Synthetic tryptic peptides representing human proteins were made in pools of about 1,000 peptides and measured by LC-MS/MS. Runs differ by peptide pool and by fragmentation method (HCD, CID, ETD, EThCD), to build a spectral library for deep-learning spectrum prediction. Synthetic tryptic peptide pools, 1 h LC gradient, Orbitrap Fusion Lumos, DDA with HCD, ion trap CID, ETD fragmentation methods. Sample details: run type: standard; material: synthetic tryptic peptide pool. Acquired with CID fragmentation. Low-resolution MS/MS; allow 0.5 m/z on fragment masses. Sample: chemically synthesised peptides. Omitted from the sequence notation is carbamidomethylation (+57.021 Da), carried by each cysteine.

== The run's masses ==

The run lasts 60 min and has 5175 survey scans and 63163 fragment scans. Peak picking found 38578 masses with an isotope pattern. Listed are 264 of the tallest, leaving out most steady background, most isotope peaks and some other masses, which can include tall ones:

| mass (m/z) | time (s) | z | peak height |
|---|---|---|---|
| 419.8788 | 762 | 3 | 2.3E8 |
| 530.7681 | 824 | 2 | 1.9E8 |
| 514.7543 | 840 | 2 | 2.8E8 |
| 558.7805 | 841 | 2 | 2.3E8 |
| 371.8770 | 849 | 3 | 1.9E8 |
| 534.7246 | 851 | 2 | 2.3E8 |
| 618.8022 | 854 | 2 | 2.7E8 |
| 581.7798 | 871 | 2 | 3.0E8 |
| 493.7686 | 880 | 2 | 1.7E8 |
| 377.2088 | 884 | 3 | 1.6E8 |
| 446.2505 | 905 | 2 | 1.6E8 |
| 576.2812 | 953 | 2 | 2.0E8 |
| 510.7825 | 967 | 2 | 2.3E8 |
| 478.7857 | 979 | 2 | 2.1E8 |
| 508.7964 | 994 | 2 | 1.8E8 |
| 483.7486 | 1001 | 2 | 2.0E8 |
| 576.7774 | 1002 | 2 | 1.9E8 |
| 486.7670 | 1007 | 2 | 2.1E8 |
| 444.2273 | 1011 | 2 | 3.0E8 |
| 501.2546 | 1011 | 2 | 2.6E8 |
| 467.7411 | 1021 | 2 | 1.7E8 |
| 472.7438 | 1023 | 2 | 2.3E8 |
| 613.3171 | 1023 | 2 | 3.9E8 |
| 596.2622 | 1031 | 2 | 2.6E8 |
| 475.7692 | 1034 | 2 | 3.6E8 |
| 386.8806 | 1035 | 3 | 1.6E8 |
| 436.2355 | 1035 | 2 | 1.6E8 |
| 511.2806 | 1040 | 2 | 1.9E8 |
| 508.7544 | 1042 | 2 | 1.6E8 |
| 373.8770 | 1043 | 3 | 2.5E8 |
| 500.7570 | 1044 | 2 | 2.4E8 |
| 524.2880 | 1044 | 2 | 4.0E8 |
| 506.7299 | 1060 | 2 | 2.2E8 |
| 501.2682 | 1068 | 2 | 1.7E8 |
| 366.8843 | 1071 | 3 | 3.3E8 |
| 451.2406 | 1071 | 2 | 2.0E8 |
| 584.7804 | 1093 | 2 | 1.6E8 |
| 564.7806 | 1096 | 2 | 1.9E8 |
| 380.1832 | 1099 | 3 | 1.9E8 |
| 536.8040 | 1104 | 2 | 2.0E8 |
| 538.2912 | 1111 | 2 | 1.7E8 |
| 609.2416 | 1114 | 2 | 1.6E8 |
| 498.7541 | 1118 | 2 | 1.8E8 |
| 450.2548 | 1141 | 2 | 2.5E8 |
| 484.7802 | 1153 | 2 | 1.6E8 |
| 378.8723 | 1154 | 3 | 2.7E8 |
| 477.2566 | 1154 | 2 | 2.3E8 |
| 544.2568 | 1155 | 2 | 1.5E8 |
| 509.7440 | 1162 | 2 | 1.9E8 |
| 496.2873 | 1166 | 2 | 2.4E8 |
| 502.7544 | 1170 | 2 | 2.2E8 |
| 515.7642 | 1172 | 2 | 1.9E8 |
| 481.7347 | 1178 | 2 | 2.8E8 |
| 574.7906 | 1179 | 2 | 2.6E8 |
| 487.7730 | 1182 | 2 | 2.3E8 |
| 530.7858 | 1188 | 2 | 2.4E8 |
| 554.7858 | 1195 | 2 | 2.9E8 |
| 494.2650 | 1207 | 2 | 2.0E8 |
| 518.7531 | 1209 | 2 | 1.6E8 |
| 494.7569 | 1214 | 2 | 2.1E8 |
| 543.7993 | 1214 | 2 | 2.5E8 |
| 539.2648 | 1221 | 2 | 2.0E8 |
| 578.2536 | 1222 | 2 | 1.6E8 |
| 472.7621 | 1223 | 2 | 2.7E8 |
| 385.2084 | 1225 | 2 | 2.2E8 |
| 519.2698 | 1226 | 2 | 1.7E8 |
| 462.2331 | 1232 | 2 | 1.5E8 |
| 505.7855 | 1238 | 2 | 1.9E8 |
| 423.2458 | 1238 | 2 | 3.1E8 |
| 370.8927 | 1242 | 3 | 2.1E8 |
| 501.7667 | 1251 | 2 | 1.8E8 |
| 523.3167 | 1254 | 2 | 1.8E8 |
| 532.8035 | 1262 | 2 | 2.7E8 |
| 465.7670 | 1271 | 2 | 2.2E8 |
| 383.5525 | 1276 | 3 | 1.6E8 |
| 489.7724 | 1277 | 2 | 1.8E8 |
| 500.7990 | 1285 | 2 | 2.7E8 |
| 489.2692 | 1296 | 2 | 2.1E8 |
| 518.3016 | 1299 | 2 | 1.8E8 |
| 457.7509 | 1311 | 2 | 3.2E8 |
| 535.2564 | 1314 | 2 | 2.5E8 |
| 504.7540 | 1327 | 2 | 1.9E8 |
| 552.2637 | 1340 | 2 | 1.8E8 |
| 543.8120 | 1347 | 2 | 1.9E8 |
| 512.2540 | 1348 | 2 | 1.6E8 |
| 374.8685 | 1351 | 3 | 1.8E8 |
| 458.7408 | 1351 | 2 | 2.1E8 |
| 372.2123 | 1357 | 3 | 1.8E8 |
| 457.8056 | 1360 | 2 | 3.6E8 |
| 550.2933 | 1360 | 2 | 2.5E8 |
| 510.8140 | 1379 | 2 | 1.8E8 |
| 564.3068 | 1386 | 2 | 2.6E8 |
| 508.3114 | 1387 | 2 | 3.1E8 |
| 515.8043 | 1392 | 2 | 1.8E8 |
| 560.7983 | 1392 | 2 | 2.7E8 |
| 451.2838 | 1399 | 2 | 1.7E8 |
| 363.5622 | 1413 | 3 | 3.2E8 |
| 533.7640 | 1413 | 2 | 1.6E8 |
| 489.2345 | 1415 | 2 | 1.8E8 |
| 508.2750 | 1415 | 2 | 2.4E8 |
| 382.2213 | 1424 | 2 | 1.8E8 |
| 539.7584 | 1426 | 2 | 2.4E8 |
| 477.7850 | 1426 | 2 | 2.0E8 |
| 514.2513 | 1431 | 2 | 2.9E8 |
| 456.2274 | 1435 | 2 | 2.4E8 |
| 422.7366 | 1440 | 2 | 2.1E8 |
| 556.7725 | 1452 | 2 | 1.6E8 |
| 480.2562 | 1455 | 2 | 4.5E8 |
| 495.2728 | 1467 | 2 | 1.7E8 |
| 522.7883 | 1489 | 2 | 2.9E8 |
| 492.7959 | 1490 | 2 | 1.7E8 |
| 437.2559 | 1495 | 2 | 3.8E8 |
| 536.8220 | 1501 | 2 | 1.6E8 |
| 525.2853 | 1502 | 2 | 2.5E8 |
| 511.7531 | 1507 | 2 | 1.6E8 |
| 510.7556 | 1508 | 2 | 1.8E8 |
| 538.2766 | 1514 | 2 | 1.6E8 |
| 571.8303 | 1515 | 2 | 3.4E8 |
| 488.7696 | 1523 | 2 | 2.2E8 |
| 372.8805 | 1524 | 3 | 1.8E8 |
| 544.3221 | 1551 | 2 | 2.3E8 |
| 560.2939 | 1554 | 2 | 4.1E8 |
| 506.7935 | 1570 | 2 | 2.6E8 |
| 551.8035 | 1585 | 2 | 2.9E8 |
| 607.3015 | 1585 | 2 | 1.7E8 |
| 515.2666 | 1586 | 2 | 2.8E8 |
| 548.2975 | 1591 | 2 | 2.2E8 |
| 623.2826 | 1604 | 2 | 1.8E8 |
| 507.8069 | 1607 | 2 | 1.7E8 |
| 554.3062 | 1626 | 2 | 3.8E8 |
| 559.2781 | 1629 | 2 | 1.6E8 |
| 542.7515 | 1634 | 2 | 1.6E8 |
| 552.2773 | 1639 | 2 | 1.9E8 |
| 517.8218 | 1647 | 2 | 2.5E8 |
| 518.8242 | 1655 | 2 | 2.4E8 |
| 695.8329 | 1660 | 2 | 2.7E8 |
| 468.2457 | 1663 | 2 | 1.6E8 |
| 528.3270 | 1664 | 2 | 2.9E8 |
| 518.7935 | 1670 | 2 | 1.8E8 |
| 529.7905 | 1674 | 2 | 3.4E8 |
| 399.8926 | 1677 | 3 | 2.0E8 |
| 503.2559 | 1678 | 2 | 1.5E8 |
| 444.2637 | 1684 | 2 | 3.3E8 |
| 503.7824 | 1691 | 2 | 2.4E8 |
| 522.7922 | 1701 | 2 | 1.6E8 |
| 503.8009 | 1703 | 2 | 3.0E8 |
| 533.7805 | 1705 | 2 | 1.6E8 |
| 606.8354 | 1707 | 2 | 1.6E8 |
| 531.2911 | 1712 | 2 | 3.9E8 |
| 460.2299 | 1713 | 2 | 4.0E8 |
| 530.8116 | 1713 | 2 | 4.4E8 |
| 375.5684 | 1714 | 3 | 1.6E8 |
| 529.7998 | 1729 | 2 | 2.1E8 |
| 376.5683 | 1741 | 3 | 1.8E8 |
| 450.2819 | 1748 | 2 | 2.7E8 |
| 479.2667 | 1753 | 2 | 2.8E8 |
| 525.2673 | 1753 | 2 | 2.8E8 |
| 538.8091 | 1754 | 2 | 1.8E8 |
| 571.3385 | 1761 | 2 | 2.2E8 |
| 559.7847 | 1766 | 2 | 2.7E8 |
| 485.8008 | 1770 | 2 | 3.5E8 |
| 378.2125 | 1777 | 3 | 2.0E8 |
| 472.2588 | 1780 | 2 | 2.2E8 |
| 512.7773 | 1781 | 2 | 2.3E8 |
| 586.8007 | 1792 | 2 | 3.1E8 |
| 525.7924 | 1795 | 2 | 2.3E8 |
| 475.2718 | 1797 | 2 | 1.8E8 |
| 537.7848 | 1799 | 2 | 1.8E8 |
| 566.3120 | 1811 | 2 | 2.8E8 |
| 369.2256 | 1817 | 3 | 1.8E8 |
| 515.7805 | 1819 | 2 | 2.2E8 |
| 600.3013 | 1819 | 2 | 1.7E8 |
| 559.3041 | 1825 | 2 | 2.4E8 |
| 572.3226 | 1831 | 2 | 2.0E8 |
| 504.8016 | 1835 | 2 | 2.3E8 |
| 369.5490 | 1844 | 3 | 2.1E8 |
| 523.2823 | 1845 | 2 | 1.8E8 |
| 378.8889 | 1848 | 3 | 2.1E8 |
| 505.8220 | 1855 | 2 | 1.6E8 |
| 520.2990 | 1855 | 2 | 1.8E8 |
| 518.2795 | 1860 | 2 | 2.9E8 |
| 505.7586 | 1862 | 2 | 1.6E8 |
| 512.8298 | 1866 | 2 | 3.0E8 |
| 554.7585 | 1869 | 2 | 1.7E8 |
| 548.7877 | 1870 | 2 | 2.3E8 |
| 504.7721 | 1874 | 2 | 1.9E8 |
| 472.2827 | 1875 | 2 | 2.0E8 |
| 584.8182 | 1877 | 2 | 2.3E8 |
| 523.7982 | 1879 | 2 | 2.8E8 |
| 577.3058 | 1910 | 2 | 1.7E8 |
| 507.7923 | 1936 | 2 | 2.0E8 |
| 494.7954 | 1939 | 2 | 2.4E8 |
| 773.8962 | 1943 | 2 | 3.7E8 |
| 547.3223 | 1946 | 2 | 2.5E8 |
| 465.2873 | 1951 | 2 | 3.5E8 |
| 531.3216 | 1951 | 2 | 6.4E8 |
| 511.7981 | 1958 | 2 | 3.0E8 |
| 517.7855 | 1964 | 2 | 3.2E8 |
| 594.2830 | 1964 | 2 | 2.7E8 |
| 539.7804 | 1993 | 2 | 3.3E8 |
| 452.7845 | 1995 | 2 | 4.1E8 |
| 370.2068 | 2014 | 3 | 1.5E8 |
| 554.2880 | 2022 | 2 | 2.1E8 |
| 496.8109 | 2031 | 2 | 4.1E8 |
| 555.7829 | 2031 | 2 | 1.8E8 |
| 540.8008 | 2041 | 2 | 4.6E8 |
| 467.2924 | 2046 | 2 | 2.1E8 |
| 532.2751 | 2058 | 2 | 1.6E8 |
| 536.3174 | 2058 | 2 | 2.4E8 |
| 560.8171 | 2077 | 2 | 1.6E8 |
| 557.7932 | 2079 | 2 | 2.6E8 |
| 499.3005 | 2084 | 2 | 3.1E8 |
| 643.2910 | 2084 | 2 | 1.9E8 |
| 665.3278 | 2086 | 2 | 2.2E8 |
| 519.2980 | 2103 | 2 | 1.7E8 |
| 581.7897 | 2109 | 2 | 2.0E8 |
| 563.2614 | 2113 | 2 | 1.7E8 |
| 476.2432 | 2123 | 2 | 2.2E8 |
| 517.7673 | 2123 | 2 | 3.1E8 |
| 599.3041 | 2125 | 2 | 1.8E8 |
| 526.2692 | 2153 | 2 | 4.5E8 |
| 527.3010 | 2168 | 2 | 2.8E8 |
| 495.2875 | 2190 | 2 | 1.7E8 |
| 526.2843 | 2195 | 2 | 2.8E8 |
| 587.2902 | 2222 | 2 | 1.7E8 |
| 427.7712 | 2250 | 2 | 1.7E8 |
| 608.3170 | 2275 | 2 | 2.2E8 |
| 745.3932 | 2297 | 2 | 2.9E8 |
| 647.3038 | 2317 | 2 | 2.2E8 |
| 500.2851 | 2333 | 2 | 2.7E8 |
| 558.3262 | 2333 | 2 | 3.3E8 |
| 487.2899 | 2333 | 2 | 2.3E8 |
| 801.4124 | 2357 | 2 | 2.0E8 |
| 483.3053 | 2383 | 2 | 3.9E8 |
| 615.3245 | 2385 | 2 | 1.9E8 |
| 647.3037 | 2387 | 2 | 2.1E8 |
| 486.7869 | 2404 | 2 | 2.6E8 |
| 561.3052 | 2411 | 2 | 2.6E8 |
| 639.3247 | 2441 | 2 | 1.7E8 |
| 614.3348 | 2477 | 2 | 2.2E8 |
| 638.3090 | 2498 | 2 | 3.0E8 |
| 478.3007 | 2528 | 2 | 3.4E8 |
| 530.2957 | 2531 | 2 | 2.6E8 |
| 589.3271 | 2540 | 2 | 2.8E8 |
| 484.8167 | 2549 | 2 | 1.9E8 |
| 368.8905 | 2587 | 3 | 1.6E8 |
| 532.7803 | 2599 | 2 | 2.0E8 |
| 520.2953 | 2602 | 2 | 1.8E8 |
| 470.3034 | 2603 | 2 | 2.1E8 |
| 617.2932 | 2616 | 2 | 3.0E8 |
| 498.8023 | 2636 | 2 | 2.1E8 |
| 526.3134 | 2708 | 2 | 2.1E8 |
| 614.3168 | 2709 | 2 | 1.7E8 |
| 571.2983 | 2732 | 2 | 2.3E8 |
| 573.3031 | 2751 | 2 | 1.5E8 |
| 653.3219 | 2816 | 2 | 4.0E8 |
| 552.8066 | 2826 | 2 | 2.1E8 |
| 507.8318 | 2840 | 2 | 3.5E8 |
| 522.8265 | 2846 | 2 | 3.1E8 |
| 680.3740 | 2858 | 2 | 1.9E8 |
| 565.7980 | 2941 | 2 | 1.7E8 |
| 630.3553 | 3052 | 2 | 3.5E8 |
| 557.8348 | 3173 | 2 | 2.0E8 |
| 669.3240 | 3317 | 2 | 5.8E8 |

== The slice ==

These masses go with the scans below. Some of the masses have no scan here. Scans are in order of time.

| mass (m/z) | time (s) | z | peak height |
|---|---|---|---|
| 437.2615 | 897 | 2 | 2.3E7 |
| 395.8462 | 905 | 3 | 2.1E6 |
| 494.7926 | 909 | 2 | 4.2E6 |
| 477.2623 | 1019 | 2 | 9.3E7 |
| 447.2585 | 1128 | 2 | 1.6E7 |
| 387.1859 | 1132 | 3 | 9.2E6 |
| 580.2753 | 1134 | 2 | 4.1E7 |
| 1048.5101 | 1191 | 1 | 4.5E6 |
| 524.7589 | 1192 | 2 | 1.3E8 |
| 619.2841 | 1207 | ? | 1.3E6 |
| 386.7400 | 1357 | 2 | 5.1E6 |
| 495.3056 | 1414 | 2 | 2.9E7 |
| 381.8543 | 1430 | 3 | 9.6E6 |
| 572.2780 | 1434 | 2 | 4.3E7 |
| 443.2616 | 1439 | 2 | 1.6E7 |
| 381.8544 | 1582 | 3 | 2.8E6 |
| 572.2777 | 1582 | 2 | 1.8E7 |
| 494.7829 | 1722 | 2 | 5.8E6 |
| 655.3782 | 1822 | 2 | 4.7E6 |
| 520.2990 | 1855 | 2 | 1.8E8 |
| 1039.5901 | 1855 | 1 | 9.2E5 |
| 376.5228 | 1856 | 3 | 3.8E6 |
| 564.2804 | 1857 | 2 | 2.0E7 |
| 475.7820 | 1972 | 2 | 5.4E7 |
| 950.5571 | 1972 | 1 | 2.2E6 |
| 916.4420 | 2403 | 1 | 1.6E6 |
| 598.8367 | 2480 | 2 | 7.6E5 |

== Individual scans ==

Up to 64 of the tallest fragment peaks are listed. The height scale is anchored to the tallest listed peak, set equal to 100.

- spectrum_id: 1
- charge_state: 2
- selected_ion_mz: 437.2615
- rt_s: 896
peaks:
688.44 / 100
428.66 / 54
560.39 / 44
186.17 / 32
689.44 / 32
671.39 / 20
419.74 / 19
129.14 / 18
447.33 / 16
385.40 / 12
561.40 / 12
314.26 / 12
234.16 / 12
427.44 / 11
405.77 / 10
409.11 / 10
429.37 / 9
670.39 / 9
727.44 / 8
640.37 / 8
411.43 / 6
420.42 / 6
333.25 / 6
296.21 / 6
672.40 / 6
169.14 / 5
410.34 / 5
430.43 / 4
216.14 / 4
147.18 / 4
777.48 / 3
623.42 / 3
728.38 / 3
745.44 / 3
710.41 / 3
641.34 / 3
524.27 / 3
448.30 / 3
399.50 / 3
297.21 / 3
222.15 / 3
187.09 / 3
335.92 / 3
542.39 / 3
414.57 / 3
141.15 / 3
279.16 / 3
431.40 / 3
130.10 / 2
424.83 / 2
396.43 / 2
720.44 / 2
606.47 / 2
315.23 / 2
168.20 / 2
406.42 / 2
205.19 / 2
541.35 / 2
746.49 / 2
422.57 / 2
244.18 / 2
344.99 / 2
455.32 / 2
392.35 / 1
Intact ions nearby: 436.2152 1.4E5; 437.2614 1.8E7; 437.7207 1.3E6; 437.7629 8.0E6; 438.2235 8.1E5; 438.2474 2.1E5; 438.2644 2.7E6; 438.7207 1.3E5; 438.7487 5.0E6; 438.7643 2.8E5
Fragment annotation: 147.18: y1, 234.16: y2, 333.25: y3, 447.33: y4, 560.39: y5, 688.44: y6, 186.17: b2, 314.26: b3, 427.44: b4, 541.35: b5, 640.37: b6, 727.44: b7, 129.14: y1-H2O, 216.14: y2-H2O, 542.39: y5-H2O, 670.39: y6-H2O, 671.39: y6-NH3, 168.20: b2-H2O, 169.14: b2-NH3, 296.21: b3-H2O, 524.27: b5-NH3, 623.42: b6-NH3, 710.41: b7-NH3, 428.66: prec-H2O++, 448.30: y4 iso1, 561.40: y5 iso1, 641.34: b6 iso1, 672.40: y6-NH3 iso1, 689.44: y6 iso1, 728.38: b7 iso1
Likeliest peptide: GKQINVSK [confident, 99%]

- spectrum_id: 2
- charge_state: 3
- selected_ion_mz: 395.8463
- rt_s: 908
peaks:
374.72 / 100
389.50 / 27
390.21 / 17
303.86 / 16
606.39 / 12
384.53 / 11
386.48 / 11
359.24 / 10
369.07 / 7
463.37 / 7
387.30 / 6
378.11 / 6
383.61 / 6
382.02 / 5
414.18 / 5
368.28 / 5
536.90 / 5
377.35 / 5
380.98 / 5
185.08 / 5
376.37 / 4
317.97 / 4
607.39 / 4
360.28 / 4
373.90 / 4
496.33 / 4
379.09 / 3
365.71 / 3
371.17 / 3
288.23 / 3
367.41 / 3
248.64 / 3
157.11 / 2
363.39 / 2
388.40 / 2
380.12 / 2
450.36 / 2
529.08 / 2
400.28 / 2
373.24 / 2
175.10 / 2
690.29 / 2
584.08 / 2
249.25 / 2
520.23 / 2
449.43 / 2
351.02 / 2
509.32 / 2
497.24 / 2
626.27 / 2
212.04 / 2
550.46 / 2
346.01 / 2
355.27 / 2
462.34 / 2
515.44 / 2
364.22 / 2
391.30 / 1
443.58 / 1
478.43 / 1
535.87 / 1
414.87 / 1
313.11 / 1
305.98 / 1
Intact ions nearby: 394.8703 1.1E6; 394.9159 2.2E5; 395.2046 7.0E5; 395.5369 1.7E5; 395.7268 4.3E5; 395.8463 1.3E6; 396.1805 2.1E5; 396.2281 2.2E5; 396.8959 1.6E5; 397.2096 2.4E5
Fragment annotation: nothing assigned
Likeliest peptide: no confident match

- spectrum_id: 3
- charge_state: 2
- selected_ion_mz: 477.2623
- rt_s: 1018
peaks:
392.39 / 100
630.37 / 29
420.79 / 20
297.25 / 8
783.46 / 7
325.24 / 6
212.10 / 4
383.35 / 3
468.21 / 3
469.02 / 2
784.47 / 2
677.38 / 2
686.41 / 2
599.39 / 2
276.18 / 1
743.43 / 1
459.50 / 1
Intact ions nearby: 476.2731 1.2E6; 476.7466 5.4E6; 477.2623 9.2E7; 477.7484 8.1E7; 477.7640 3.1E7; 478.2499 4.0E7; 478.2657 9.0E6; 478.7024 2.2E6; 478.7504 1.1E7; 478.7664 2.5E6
Fragment annotation: 783.46: y7, 392.39: y7++, 383.35: y7-H2O++, 468.21: prec-H2O++, 784.47: y7 iso1
Likeliest peptide: GLPSSSHLR [leaning, 80%]

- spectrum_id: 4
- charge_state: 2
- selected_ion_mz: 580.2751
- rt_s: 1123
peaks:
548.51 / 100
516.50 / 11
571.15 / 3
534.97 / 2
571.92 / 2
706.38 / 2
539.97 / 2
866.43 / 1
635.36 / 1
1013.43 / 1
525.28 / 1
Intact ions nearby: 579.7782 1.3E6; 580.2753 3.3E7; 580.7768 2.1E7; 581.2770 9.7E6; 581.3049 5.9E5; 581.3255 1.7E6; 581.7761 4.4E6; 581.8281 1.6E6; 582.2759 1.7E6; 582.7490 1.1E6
Fragment annotation: 635.36: b5, 706.38: b6, 866.43: b7, 1013.43: b8, 571.15: prec-H2O++
Likeliest peptide: M[+15.9949]RAFLACM[+15.9949]K [fairly confident, 90%]

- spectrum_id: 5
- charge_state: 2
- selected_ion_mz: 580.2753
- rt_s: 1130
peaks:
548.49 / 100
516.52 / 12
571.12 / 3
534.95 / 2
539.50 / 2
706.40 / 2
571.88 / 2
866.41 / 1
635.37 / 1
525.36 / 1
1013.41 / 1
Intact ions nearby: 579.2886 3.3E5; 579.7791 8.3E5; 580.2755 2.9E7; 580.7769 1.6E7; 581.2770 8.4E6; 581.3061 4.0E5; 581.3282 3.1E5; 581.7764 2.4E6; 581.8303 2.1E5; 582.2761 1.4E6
Same precursor as scan 4 and at about the same time. The peaks in common include that scan's b5, b6, b7 and b8.
Fragment annotation: 635.37: b5, 706.40: b6, 866.41: b7, 1013.41: b8, 571.12: prec-H2O++
Likeliest peptide: M[+15.9949]RAFLACM[+15.9949]K [fairly confident, 90%]

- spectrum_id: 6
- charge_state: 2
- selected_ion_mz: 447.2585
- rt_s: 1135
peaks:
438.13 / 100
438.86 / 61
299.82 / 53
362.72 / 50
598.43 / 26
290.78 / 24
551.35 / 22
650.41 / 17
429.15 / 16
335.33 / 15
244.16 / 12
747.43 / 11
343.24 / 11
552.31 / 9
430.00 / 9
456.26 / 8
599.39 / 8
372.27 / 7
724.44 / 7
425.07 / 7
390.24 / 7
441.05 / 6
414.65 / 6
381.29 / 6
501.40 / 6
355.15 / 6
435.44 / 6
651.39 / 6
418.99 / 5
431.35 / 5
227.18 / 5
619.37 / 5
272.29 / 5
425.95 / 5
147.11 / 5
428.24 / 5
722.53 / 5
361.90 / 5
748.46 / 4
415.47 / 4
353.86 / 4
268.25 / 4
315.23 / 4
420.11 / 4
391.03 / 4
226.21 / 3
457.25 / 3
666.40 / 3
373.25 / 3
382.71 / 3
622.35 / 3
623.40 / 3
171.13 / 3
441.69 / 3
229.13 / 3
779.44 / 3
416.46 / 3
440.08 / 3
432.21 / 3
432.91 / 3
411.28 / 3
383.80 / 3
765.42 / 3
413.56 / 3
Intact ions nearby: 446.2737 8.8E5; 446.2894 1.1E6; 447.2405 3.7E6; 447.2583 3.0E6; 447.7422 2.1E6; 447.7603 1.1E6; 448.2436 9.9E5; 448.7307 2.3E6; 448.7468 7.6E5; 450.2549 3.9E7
Fragment annotation: 147.11: y1, 551.35: y4, 650.41: y5, 244.16: b2, 343.24: b3, 456.26: b4, 619.37: b5, 747.43: b6, 227.18: b2-NH3, 315.23: a3, 438.13: prec-H2O++, 457.25: b4 iso1, 552.31: y4 iso1, 651.39: y5 iso1, 748.46: b6 iso1
Likeliest peptide: ENVLYKK [fairly confident, 85%]

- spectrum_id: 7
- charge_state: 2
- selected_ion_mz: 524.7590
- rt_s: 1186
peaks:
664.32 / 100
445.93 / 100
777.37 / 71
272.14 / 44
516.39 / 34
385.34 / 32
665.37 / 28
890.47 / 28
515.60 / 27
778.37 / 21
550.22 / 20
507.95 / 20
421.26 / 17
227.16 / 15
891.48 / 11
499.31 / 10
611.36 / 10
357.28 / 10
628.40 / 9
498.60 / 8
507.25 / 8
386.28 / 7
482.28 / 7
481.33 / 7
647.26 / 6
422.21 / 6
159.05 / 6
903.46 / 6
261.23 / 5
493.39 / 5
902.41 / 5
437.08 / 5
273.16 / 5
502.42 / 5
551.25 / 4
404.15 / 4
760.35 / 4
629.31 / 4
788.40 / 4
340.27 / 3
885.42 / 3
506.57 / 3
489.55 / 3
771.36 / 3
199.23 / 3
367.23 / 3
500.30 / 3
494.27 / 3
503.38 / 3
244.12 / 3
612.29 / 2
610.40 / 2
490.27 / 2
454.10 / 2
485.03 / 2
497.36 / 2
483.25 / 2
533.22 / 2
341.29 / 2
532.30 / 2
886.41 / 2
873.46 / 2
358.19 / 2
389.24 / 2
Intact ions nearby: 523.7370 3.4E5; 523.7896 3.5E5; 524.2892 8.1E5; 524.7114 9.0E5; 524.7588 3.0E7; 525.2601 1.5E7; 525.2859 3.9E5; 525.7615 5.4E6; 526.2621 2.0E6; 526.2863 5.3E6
Fragment annotation: 261.23: y2, 421.26: y3, 550.22: y4, 664.32: y5, 777.37: y6, 890.47: y7, 445.93: y7++, 159.05: b2, 272.14: b3, 385.34: b4, 499.31: b5, 628.40: b6, 788.40: b7, 902.41: b8, 404.15: y3-NH3, 532.30: y4-H2O, 533.22: y4-NH3, 647.26: y5-NH3, 873.46: y7-NH3, 367.23: b4-H2O, 482.28: b5-NH3, 610.40: b6-H2O, 611.36: b6-NH3, 771.36: b7-NH3, 885.42: b8-NH3, 357.28: a4, 515.60: prec-H2O++, 386.28: b4 iso1, 422.21: y3 iso1, 483.25: b5-NH3 iso1, 500.30: b5 iso1, 551.25: y4 iso1, 612.29: b6-NH3 iso1, 629.31: b6 iso1, 665.37: y5 iso1, 778.37: y6 iso1, 886.41: b8-NH3 iso1, 891.48: y7 iso1
Likeliest peptide: SALLNECNK [confident, 99%]

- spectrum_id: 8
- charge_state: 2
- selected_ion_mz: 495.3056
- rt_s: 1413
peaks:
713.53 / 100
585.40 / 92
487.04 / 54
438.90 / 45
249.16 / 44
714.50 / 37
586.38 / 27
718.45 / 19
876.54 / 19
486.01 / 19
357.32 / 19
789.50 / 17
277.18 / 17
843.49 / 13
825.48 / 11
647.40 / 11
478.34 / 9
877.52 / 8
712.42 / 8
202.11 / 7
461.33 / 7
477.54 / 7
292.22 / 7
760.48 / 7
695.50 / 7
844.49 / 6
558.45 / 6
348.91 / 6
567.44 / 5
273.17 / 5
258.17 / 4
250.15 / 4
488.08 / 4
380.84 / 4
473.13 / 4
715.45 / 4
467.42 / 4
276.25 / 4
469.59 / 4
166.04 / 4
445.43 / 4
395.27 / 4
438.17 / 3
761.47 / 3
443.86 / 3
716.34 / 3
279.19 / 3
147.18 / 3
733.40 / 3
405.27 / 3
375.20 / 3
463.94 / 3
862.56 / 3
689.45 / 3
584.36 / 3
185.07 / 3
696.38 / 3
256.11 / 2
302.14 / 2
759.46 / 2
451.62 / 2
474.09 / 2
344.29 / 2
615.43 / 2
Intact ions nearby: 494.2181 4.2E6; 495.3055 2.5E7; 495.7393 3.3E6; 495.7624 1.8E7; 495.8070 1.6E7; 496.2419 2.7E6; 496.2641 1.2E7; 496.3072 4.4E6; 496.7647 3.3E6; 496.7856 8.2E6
Fragment annotation: 147.18: y1, 276.25: y2, 375.20: y3, 585.40: y5, 713.53: y6, 876.54: y7, 438.90: y7++, 277.18: b2, 405.27: b3, 615.43: b5, 843.49: b7, 258.17: y2-H2O, 567.44: y5-H2O, 695.50: y6-H2O, 825.48: b7-H2O, 249.16: a2, 357.32: y6++ or y3-H2O, 586.38: y5 iso1, 844.49: b7 iso1, 877.52: y7 iso1
Likeliest peptide: IYKPIVEK [confident, 99%]

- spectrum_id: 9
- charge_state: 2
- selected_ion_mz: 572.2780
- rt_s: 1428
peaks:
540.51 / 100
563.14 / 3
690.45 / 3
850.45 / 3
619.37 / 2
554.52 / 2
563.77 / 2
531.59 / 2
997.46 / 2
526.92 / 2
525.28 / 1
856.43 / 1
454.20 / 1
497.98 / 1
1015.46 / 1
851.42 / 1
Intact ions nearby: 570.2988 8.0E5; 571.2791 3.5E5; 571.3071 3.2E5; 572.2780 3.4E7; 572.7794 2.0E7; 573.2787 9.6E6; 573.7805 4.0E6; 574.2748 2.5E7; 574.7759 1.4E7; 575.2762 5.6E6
Against scan 4, the neutral mass is about 15.99 Da lighter. Shifted by that mass: scan 4's b5 to 619.37, b6 to 690.45, b7 to 850.45, b8 to 997.46.
Fragment annotation: 454.20: y3, 619.37: b5, 690.45: b6, 850.45: b7, 997.46: b8, 563.14: prec-H2O++, 851.42: b7 iso1
Likeliest peptide: MRAFLACM[+15.9949]K [fairly confident, 90%]

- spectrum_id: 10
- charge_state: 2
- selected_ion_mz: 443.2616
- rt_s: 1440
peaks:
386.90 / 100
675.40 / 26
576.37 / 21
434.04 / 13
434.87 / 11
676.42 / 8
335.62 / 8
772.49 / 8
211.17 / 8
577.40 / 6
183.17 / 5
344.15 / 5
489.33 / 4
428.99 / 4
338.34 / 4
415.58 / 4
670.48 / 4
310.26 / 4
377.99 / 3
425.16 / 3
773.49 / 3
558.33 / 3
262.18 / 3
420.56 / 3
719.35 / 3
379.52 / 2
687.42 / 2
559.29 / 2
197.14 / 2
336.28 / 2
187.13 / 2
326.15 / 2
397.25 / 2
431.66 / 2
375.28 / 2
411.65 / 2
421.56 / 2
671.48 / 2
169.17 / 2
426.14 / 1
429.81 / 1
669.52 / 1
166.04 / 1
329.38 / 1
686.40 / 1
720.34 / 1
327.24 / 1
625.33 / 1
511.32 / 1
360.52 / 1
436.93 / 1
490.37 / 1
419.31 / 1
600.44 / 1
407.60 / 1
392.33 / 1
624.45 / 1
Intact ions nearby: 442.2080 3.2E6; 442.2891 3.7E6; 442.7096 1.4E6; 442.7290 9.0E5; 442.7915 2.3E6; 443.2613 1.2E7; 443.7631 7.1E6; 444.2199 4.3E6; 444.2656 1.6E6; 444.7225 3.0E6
Fragment annotation: 262.18: y2, 489.33: y4, 576.37: y5, 675.40: y6, 338.34: y6++, 772.49: y7, 386.90: y7++, 211.17: b2, 310.26: b3, 558.33: y5-H2O, 183.17: a2, 434.04: prec-H2O++, 490.37: y4 iso1, 577.40: y5 iso1, 676.42: y6 iso1, 773.49: y7 iso1
Likeliest peptide: LPVSNLSR [confident, 99%]

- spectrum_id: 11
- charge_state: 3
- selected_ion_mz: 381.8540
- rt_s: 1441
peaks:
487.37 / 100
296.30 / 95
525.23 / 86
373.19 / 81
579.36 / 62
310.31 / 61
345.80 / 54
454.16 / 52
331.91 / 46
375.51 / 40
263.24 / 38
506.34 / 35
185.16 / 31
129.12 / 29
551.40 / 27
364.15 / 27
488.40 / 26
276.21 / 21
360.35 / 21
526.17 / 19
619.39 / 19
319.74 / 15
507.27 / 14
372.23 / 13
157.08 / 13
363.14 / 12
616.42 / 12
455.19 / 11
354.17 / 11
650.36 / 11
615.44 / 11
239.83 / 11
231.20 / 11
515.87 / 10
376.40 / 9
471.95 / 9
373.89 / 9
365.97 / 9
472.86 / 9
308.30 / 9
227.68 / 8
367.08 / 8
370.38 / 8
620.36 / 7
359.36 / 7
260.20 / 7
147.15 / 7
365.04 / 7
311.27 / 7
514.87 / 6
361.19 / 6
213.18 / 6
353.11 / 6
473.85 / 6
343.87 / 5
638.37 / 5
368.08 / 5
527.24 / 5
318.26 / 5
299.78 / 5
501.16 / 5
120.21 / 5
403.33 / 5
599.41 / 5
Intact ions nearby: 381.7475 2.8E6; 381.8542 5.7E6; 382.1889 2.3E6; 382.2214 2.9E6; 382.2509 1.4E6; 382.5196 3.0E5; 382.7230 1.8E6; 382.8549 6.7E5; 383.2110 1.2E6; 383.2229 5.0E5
Fragment annotation: 147.15: y1, 454.16: y3, 227.68: y3++, 525.23: y4, 263.24: y4++, 638.37: y5, 319.74: y5++, 359.36: b3, 506.34: b4, 619.39: b5, 310.31: b5++, 345.80: b6++, 129.12: y1-H2O, 276.21: y2-H2O, 260.20: a2, 120.21: immonium F, 455.19: y3 iso1, 507.27: b4 iso1, 526.17: y4 iso1, 620.36: b5 iso1
Likeliest peptide: MRAFLACM[+15.9949]K [confident, 99%]

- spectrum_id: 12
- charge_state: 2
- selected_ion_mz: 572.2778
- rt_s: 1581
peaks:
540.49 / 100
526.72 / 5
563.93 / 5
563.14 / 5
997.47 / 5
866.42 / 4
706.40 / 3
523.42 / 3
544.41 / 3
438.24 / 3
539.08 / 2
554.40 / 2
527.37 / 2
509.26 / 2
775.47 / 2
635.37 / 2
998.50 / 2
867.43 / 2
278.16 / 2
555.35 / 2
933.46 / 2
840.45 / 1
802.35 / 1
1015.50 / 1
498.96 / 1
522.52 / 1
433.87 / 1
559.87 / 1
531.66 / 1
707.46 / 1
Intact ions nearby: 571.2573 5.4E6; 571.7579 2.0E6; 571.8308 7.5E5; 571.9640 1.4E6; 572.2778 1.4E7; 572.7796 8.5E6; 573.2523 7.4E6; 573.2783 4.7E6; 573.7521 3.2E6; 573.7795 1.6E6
Relative to scan 4, the neutral mass is about 15.99 Da lighter. Recurring here: scan 4's b5, b6 and b7. Moved by the same mass: that scan's b8 to 997.47.
Fragment annotation: 278.16: y2, 438.24: y3, 509.26: y4, 635.37: b5, 706.40: b6, 866.42: b7, 997.47: b8, 707.46: b6 iso1, 867.43: b7 iso1, 998.50: b8 iso1
Likeliest peptide: M[+15.9949]RAFLACMK [confident, 99%]

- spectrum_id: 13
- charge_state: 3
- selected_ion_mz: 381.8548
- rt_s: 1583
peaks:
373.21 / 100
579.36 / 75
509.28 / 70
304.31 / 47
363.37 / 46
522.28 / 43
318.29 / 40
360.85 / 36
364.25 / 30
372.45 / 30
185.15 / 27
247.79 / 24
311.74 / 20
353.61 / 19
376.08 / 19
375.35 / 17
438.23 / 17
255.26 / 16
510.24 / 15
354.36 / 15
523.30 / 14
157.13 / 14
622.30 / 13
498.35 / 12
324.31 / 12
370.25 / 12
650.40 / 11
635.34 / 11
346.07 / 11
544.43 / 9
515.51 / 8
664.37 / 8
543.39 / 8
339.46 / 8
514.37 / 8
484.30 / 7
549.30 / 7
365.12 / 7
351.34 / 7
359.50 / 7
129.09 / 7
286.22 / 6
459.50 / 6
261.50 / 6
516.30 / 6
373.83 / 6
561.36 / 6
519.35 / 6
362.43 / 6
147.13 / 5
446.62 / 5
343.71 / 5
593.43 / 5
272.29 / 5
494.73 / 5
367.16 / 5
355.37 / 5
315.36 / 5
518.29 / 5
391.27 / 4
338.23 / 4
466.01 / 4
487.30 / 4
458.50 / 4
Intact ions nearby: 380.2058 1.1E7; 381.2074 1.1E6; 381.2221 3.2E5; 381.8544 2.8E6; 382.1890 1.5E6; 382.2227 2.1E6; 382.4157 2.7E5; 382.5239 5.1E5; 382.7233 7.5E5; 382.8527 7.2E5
The same neutral mass as scan 12, at another charge and at about the same time. The peaks in common include that scan's b5, y3 and y4.
Fragment annotation: 147.13: y1, 438.23: y3, 509.28: y4, 255.26: y4++, 622.30: y5, 311.74: y5++, 304.31: b2, 375.35: b3, 522.28: b4, 635.34: b5, 318.29: b5++, 353.61: b6++, 286.22: b2-H2O, 376.08: prec-H2O+++, 510.24: y4 iso1, 523.30: b4 iso1
Likeliest peptide: M[+15.9949]RAFLACMK [confident, 99%]

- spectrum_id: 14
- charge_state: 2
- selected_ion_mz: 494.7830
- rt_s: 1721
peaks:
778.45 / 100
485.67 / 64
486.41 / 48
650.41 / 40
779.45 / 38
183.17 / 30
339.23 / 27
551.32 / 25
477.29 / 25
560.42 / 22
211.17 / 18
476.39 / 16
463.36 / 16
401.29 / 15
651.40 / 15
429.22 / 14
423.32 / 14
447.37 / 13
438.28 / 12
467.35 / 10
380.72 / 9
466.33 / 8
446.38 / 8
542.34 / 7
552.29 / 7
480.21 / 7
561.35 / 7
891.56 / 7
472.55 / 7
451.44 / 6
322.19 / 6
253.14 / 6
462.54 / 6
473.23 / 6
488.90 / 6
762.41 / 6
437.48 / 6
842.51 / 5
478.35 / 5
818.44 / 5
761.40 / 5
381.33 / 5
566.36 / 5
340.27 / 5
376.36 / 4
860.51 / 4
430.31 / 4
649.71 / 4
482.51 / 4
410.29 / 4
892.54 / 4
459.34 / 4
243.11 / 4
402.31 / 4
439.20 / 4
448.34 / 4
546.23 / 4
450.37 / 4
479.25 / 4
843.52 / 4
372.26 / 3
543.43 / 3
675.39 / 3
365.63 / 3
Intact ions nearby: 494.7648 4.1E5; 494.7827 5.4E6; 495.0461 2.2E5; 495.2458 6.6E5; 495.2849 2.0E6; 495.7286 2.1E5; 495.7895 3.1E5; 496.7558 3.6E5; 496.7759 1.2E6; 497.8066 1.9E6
Fragment annotation: 423.32: y3, 551.32: y4, 650.41: y5, 778.45: y6, 891.56: y7, 211.17: b2, 339.23: b3, 438.28: b4, 566.36: b5, 761.40: y6-NH3, 380.72: y6-H2O++, 183.17: a2, 410.29: a4, 485.67: prec-H2O++, 439.20: b4 iso1, 552.29: y4 iso1, 651.40: y5 iso1, 779.45: y6 iso1, 892.54: y7 iso1
Likeliest peptide: PIQVQTFR [confident, 99%]

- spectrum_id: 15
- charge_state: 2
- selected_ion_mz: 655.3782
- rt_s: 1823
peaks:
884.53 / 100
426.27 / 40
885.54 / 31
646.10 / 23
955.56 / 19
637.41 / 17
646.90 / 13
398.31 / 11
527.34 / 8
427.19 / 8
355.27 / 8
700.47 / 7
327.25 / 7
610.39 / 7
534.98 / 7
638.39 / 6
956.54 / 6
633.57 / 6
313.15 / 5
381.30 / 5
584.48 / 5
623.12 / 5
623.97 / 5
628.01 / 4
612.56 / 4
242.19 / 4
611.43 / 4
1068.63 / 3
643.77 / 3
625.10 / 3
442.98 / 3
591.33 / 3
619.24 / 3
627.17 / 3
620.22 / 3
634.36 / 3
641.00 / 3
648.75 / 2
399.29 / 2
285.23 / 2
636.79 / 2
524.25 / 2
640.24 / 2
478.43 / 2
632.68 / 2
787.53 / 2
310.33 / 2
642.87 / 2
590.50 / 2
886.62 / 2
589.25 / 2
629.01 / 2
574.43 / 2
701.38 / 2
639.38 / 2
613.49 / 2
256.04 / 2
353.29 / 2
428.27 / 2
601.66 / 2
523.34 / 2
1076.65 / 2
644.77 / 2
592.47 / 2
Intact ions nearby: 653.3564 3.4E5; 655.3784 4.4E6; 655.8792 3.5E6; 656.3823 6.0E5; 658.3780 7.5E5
Fragment annotation: 700.47: y7, 884.53: y9, 442.98: y9++, 955.56: y10, 478.43: y10++, 1068.63: y11, 534.98: y11++, 584.48: y12++, 242.19: b3, 355.27: b4, 426.27: b5, 610.39: b7, 1076.65: b12, 327.25: a4, 398.31: a5, 427.19: b5 iso1, 701.38: y7 iso1, 885.54: y9 iso1, 956.54: y10 iso1
Likeliest peptide: AAVLAPSPGALQSK [confident, 99%]

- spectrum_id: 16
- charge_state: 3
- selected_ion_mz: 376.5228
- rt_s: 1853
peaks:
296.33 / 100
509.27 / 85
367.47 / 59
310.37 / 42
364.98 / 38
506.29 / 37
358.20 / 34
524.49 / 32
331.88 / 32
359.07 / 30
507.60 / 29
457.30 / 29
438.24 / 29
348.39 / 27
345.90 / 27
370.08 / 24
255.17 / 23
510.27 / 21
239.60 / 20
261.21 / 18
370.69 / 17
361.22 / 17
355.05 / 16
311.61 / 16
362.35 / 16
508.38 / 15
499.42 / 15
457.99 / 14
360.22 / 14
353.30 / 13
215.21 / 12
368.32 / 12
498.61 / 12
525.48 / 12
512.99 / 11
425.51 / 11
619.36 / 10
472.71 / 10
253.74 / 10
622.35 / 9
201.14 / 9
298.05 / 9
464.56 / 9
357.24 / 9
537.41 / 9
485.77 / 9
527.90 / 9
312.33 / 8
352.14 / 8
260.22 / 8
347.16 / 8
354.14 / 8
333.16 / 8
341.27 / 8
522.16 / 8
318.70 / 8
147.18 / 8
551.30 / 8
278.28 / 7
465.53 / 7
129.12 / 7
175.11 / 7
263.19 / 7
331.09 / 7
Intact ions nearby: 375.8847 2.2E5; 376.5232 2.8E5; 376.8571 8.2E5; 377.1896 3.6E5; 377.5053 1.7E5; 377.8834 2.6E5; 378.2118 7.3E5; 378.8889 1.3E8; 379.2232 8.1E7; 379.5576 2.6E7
Relative to scan 11, this peptide measures about 15.99 Da lighter. Shared peaks include that scan's b4, b5, b5++, b6++ and y1. Shifted by that mass, divided by the ion's charge: that scan's y3 to 438.24, y4 to 509.27, y4++ to 255.17, y5 to 622.35.
Fragment annotation: 147.18: y1, 278.28: y2, 438.24: y3, 509.27: y4, 255.17: y4++, 622.35: y5, 333.16: y8+++, 506.29: b4, 253.74: b4++, 619.36: b5, 310.37: b5++, 345.90: b6++, 129.12: y1-H2O, 341.27: b3-H2O, 331.09: a3, 260.22: a2 or y2-H2O, 370.69: prec-H2O+++, 510.27: y4 iso1
Likeliest peptide: MRAFLACMK [confident, 99%]

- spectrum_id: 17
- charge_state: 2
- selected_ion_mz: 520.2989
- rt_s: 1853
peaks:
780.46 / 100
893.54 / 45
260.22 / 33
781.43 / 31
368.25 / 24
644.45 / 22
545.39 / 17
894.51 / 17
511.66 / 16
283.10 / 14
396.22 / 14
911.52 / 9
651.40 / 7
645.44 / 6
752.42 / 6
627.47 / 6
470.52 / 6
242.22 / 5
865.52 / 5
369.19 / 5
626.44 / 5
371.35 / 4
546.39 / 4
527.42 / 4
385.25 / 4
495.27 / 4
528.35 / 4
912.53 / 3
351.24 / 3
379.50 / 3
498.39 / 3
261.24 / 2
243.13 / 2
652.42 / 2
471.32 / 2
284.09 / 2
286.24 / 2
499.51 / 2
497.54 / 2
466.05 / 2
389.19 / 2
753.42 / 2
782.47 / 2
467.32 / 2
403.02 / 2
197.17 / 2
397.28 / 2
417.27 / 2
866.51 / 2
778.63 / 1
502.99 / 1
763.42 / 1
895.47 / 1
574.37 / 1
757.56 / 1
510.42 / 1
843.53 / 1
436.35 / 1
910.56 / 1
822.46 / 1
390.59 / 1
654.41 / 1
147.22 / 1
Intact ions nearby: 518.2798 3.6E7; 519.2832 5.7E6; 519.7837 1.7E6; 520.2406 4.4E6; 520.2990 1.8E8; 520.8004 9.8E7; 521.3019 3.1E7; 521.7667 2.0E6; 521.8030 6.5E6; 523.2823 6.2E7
Fragment annotation: 260.22: y2, 545.39: y4, 644.45: y5, 379.50: y6++, 283.10: b3, 396.22: b4, 495.27: b5, 651.40: b6, 780.46: b7, 893.54: b8, 242.22: y2-H2O, 371.35: y3-H2O, 527.42: y4-H2O, 626.44: y5-H2O, 627.47: y5-NH3, 911.52: y8-NH3, 368.25: a4, 752.42: a7, 865.52: a8, 511.66: prec-H2O++, 397.28: b4 iso1, 546.39: y4 iso1, 645.44: y5 iso1, 652.42: b6 iso1, 781.43: b7 iso1, 894.51: b8 iso1, 912.53: y8-NH3 iso1
Likeliest peptide: [-17.0265]-QGNIVRELK [confident, 99%]

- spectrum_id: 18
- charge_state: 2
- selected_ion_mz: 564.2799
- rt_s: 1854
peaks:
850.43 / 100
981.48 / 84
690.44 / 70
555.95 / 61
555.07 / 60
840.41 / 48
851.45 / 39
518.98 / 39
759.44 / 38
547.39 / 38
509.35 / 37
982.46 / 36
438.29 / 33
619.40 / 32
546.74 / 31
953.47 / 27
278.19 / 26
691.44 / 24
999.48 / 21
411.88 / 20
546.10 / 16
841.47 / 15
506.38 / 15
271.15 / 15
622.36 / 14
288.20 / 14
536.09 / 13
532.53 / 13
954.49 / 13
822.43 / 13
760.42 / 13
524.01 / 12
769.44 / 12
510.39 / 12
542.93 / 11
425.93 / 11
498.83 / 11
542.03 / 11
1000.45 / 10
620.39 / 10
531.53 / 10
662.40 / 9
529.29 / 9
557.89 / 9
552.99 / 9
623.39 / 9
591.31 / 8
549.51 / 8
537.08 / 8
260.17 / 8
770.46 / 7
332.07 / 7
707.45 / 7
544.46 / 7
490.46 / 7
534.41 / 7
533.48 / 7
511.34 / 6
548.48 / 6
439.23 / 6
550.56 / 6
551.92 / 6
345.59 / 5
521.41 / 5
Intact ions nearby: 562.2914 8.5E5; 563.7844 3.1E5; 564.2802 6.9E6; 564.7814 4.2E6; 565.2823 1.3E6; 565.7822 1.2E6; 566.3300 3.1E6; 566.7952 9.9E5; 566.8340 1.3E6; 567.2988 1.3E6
The same neutral mass as scan 16, at another charge and at about the same time. Shared peaks include scan 16's b4, b5, y2, y3, y4 and y5.
Fragment annotation: 278.19: y2, 438.29: y3, 509.35: y4, 622.36: y5, 769.44: y6, 840.41: y7, 498.83: y8++, 288.20: b2, 506.38: b4, 619.40: b5, 690.44: b6, 850.43: b7, 425.93: b7++, 981.48: b8, 271.15: b2-NH3, 662.40: a6, 953.47: a8, 822.43: a7 or y7-H2O, 555.07: prec-H2O++, 439.23: y3 iso1, 510.39: y4 iso1, 620.39: b5 iso1, 691.44: b6 iso1, 770.46: y6 iso1, 841.47: y7 iso1, 851.45: b7 iso1, 982.46: b8 iso1
Likeliest peptide: MRAFLACMK [confident, 99%]

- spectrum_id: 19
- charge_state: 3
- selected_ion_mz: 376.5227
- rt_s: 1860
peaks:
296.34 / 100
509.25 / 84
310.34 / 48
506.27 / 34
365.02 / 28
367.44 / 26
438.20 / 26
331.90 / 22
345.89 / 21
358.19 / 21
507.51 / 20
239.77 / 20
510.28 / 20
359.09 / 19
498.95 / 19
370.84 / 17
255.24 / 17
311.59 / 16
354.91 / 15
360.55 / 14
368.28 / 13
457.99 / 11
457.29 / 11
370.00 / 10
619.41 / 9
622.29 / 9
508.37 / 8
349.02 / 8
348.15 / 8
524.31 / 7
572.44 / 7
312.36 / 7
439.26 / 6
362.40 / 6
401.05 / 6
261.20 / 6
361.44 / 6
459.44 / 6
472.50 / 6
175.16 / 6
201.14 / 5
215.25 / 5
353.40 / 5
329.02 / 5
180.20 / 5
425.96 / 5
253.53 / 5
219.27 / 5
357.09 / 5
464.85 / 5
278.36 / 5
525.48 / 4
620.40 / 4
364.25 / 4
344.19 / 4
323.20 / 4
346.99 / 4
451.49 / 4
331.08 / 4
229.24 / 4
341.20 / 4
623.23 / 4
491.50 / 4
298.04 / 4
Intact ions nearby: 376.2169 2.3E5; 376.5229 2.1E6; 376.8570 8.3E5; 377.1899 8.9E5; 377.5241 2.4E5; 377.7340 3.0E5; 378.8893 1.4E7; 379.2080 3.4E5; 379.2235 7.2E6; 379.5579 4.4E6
The same precursor as scan 16 and at about the same time. The peaks in common include that scan's b4, b5, b5++, b6++, y3, y4, y4++ and y5.
Fragment annotation: 438.20: y3, 509.25: y4, 255.24: y4++, 622.29: y5, 311.59: y5++, 498.95: y8++, 506.27: b4, 619.41: b5, 310.34: b5++, 345.89: b6++, 341.20: b3-H2O, 370.84: prec-H2O+++, 439.26: y3 iso1, 510.28: y4 iso1, 620.40: b5 iso1, 623.23: y5 iso1
Likeliest peptide: MRAFLACMK [confident, 99%]

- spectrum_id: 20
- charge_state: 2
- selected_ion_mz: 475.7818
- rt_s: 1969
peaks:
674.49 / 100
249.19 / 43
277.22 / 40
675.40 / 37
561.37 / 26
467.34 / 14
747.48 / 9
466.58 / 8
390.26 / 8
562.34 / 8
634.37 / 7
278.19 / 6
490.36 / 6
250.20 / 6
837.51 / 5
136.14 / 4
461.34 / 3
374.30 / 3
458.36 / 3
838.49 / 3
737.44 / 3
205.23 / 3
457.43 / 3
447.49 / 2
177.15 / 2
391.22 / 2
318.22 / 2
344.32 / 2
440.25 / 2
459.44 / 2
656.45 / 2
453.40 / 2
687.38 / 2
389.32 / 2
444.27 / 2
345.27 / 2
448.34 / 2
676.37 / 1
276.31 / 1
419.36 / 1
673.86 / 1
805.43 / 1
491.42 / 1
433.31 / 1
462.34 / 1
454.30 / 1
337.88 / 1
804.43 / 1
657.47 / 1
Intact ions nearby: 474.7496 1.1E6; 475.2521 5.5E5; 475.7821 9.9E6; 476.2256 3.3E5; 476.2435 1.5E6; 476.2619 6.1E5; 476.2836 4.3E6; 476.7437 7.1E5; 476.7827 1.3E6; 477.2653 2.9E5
Fragment annotation: 389.32: y3, 490.36: y4, 561.37: y5, 674.49: y6, 837.51: y7, 277.22: b2, 390.26: b3, 461.34: b4, 562.34: b5, 249.19: a2, 136.14: immonium Y, 391.22: b3 iso1, 462.34: b4 iso1, 491.42: y4 iso1, 838.49: y7 iso1
Likeliest peptide: LYIATIEK [confident, 99%]

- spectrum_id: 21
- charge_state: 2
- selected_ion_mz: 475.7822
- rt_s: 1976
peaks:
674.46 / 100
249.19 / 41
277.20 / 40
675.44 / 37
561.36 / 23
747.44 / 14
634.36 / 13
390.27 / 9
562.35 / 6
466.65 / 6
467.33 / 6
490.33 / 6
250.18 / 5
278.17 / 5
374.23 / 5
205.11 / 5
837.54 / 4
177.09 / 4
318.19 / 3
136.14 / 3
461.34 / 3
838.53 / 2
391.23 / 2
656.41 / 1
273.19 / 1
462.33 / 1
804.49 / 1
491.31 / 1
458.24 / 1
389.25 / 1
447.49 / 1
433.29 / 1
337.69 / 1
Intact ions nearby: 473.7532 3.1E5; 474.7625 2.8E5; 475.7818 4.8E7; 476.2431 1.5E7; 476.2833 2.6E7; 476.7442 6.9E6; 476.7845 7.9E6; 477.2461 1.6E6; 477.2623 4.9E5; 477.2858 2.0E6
Same precursor as scan 20 and at about the same time. Recurring here: that scan's b3, b4, b5, y3, y4, y5, y6 and y7.
Fragment annotation: 389.25: y3, 490.33: y4, 561.36: y5, 674.46: y6, 837.54: y7, 277.20: b2, 390.27: b3, 461.34: b4, 562.35: b5, 804.49: b7, 656.41: y6-H2O, 249.19: a2, 136.14: immonium Y, 391.23: b3 iso1, 462.33: b4 iso1, 491.31: y4 iso1, 838.53: y7 iso1
Likeliest peptide: LYIATIEK [confident, 99%]

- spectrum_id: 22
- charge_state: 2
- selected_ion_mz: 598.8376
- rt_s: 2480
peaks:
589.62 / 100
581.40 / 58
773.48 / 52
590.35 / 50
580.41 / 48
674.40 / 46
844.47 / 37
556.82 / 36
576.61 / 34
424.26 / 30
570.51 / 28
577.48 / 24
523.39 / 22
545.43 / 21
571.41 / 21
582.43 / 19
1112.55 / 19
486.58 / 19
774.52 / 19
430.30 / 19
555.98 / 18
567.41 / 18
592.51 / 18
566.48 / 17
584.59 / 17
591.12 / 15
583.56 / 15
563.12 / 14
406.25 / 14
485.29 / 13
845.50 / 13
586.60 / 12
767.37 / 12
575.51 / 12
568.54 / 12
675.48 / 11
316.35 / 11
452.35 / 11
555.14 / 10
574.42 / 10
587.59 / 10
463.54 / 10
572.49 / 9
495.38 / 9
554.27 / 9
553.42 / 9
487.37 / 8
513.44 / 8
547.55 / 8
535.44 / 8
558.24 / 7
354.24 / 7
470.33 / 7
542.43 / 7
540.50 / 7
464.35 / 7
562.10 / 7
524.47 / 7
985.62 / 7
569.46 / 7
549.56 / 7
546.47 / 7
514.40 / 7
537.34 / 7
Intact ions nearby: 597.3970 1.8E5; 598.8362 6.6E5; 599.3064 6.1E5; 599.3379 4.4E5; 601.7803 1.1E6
Fragment annotation: 430.30: y4, 545.43: y5, 674.40: y6, 773.48: y7, 844.47: y8, 424.26: b4, 523.39: b5, 767.37: b7, 406.25: b4-H2O, 495.38: a5, 589.62: prec-H2O++, 524.47: b5 iso1, 546.47: y5 iso1, 675.48: y6 iso1, 774.52: y7 iso1, 845.50: y8 iso1
Likeliest peptide: [-17.0265]-QLKAVEDAIAR [confident, 99%]

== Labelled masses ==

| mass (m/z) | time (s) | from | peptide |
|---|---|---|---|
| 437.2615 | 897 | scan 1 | GKQINVSK |
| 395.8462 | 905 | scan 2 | unassigned |
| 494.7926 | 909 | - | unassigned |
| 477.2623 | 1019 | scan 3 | GLPSSSHLR (uncertain) |
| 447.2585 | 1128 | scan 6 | ENVLYKK |
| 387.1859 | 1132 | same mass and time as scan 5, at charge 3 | M[+15.9949]RAFLACM[+15.9949]K |
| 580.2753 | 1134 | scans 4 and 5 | M[+15.9949]RAFLACM[+15.9949]K |
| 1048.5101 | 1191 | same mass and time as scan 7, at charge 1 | SALLNECNK |
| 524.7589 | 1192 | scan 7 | SALLNECNK |
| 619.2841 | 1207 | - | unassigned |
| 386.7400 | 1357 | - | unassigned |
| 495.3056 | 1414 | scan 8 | IYKPIVEK |
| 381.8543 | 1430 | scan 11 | MRAFLACM[+15.9949]K |
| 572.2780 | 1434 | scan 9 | MRAFLACM[+15.9949]K |
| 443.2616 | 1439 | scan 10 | LPVSNLSR |
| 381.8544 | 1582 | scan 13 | M[+15.9949]RAFLACMK |
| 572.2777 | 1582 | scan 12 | M[+15.9949]RAFLACMK |
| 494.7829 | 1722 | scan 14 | PIQVQTFR |
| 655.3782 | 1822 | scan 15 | AAVLAPSPGALQSK |
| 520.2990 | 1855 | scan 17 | [-17.0265]-QGNIVRELK |
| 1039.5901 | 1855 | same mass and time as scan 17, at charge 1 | [-17.0265]-QGNIVRELK |
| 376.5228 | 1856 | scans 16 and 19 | MRAFLACMK |
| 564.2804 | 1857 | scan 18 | MRAFLACMK |
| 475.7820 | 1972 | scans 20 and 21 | LYIATIEK |
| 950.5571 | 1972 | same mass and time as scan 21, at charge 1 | LYIATIEK |
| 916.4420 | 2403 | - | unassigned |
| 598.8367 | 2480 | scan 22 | [-17.0265]-QLKAVEDAIAR |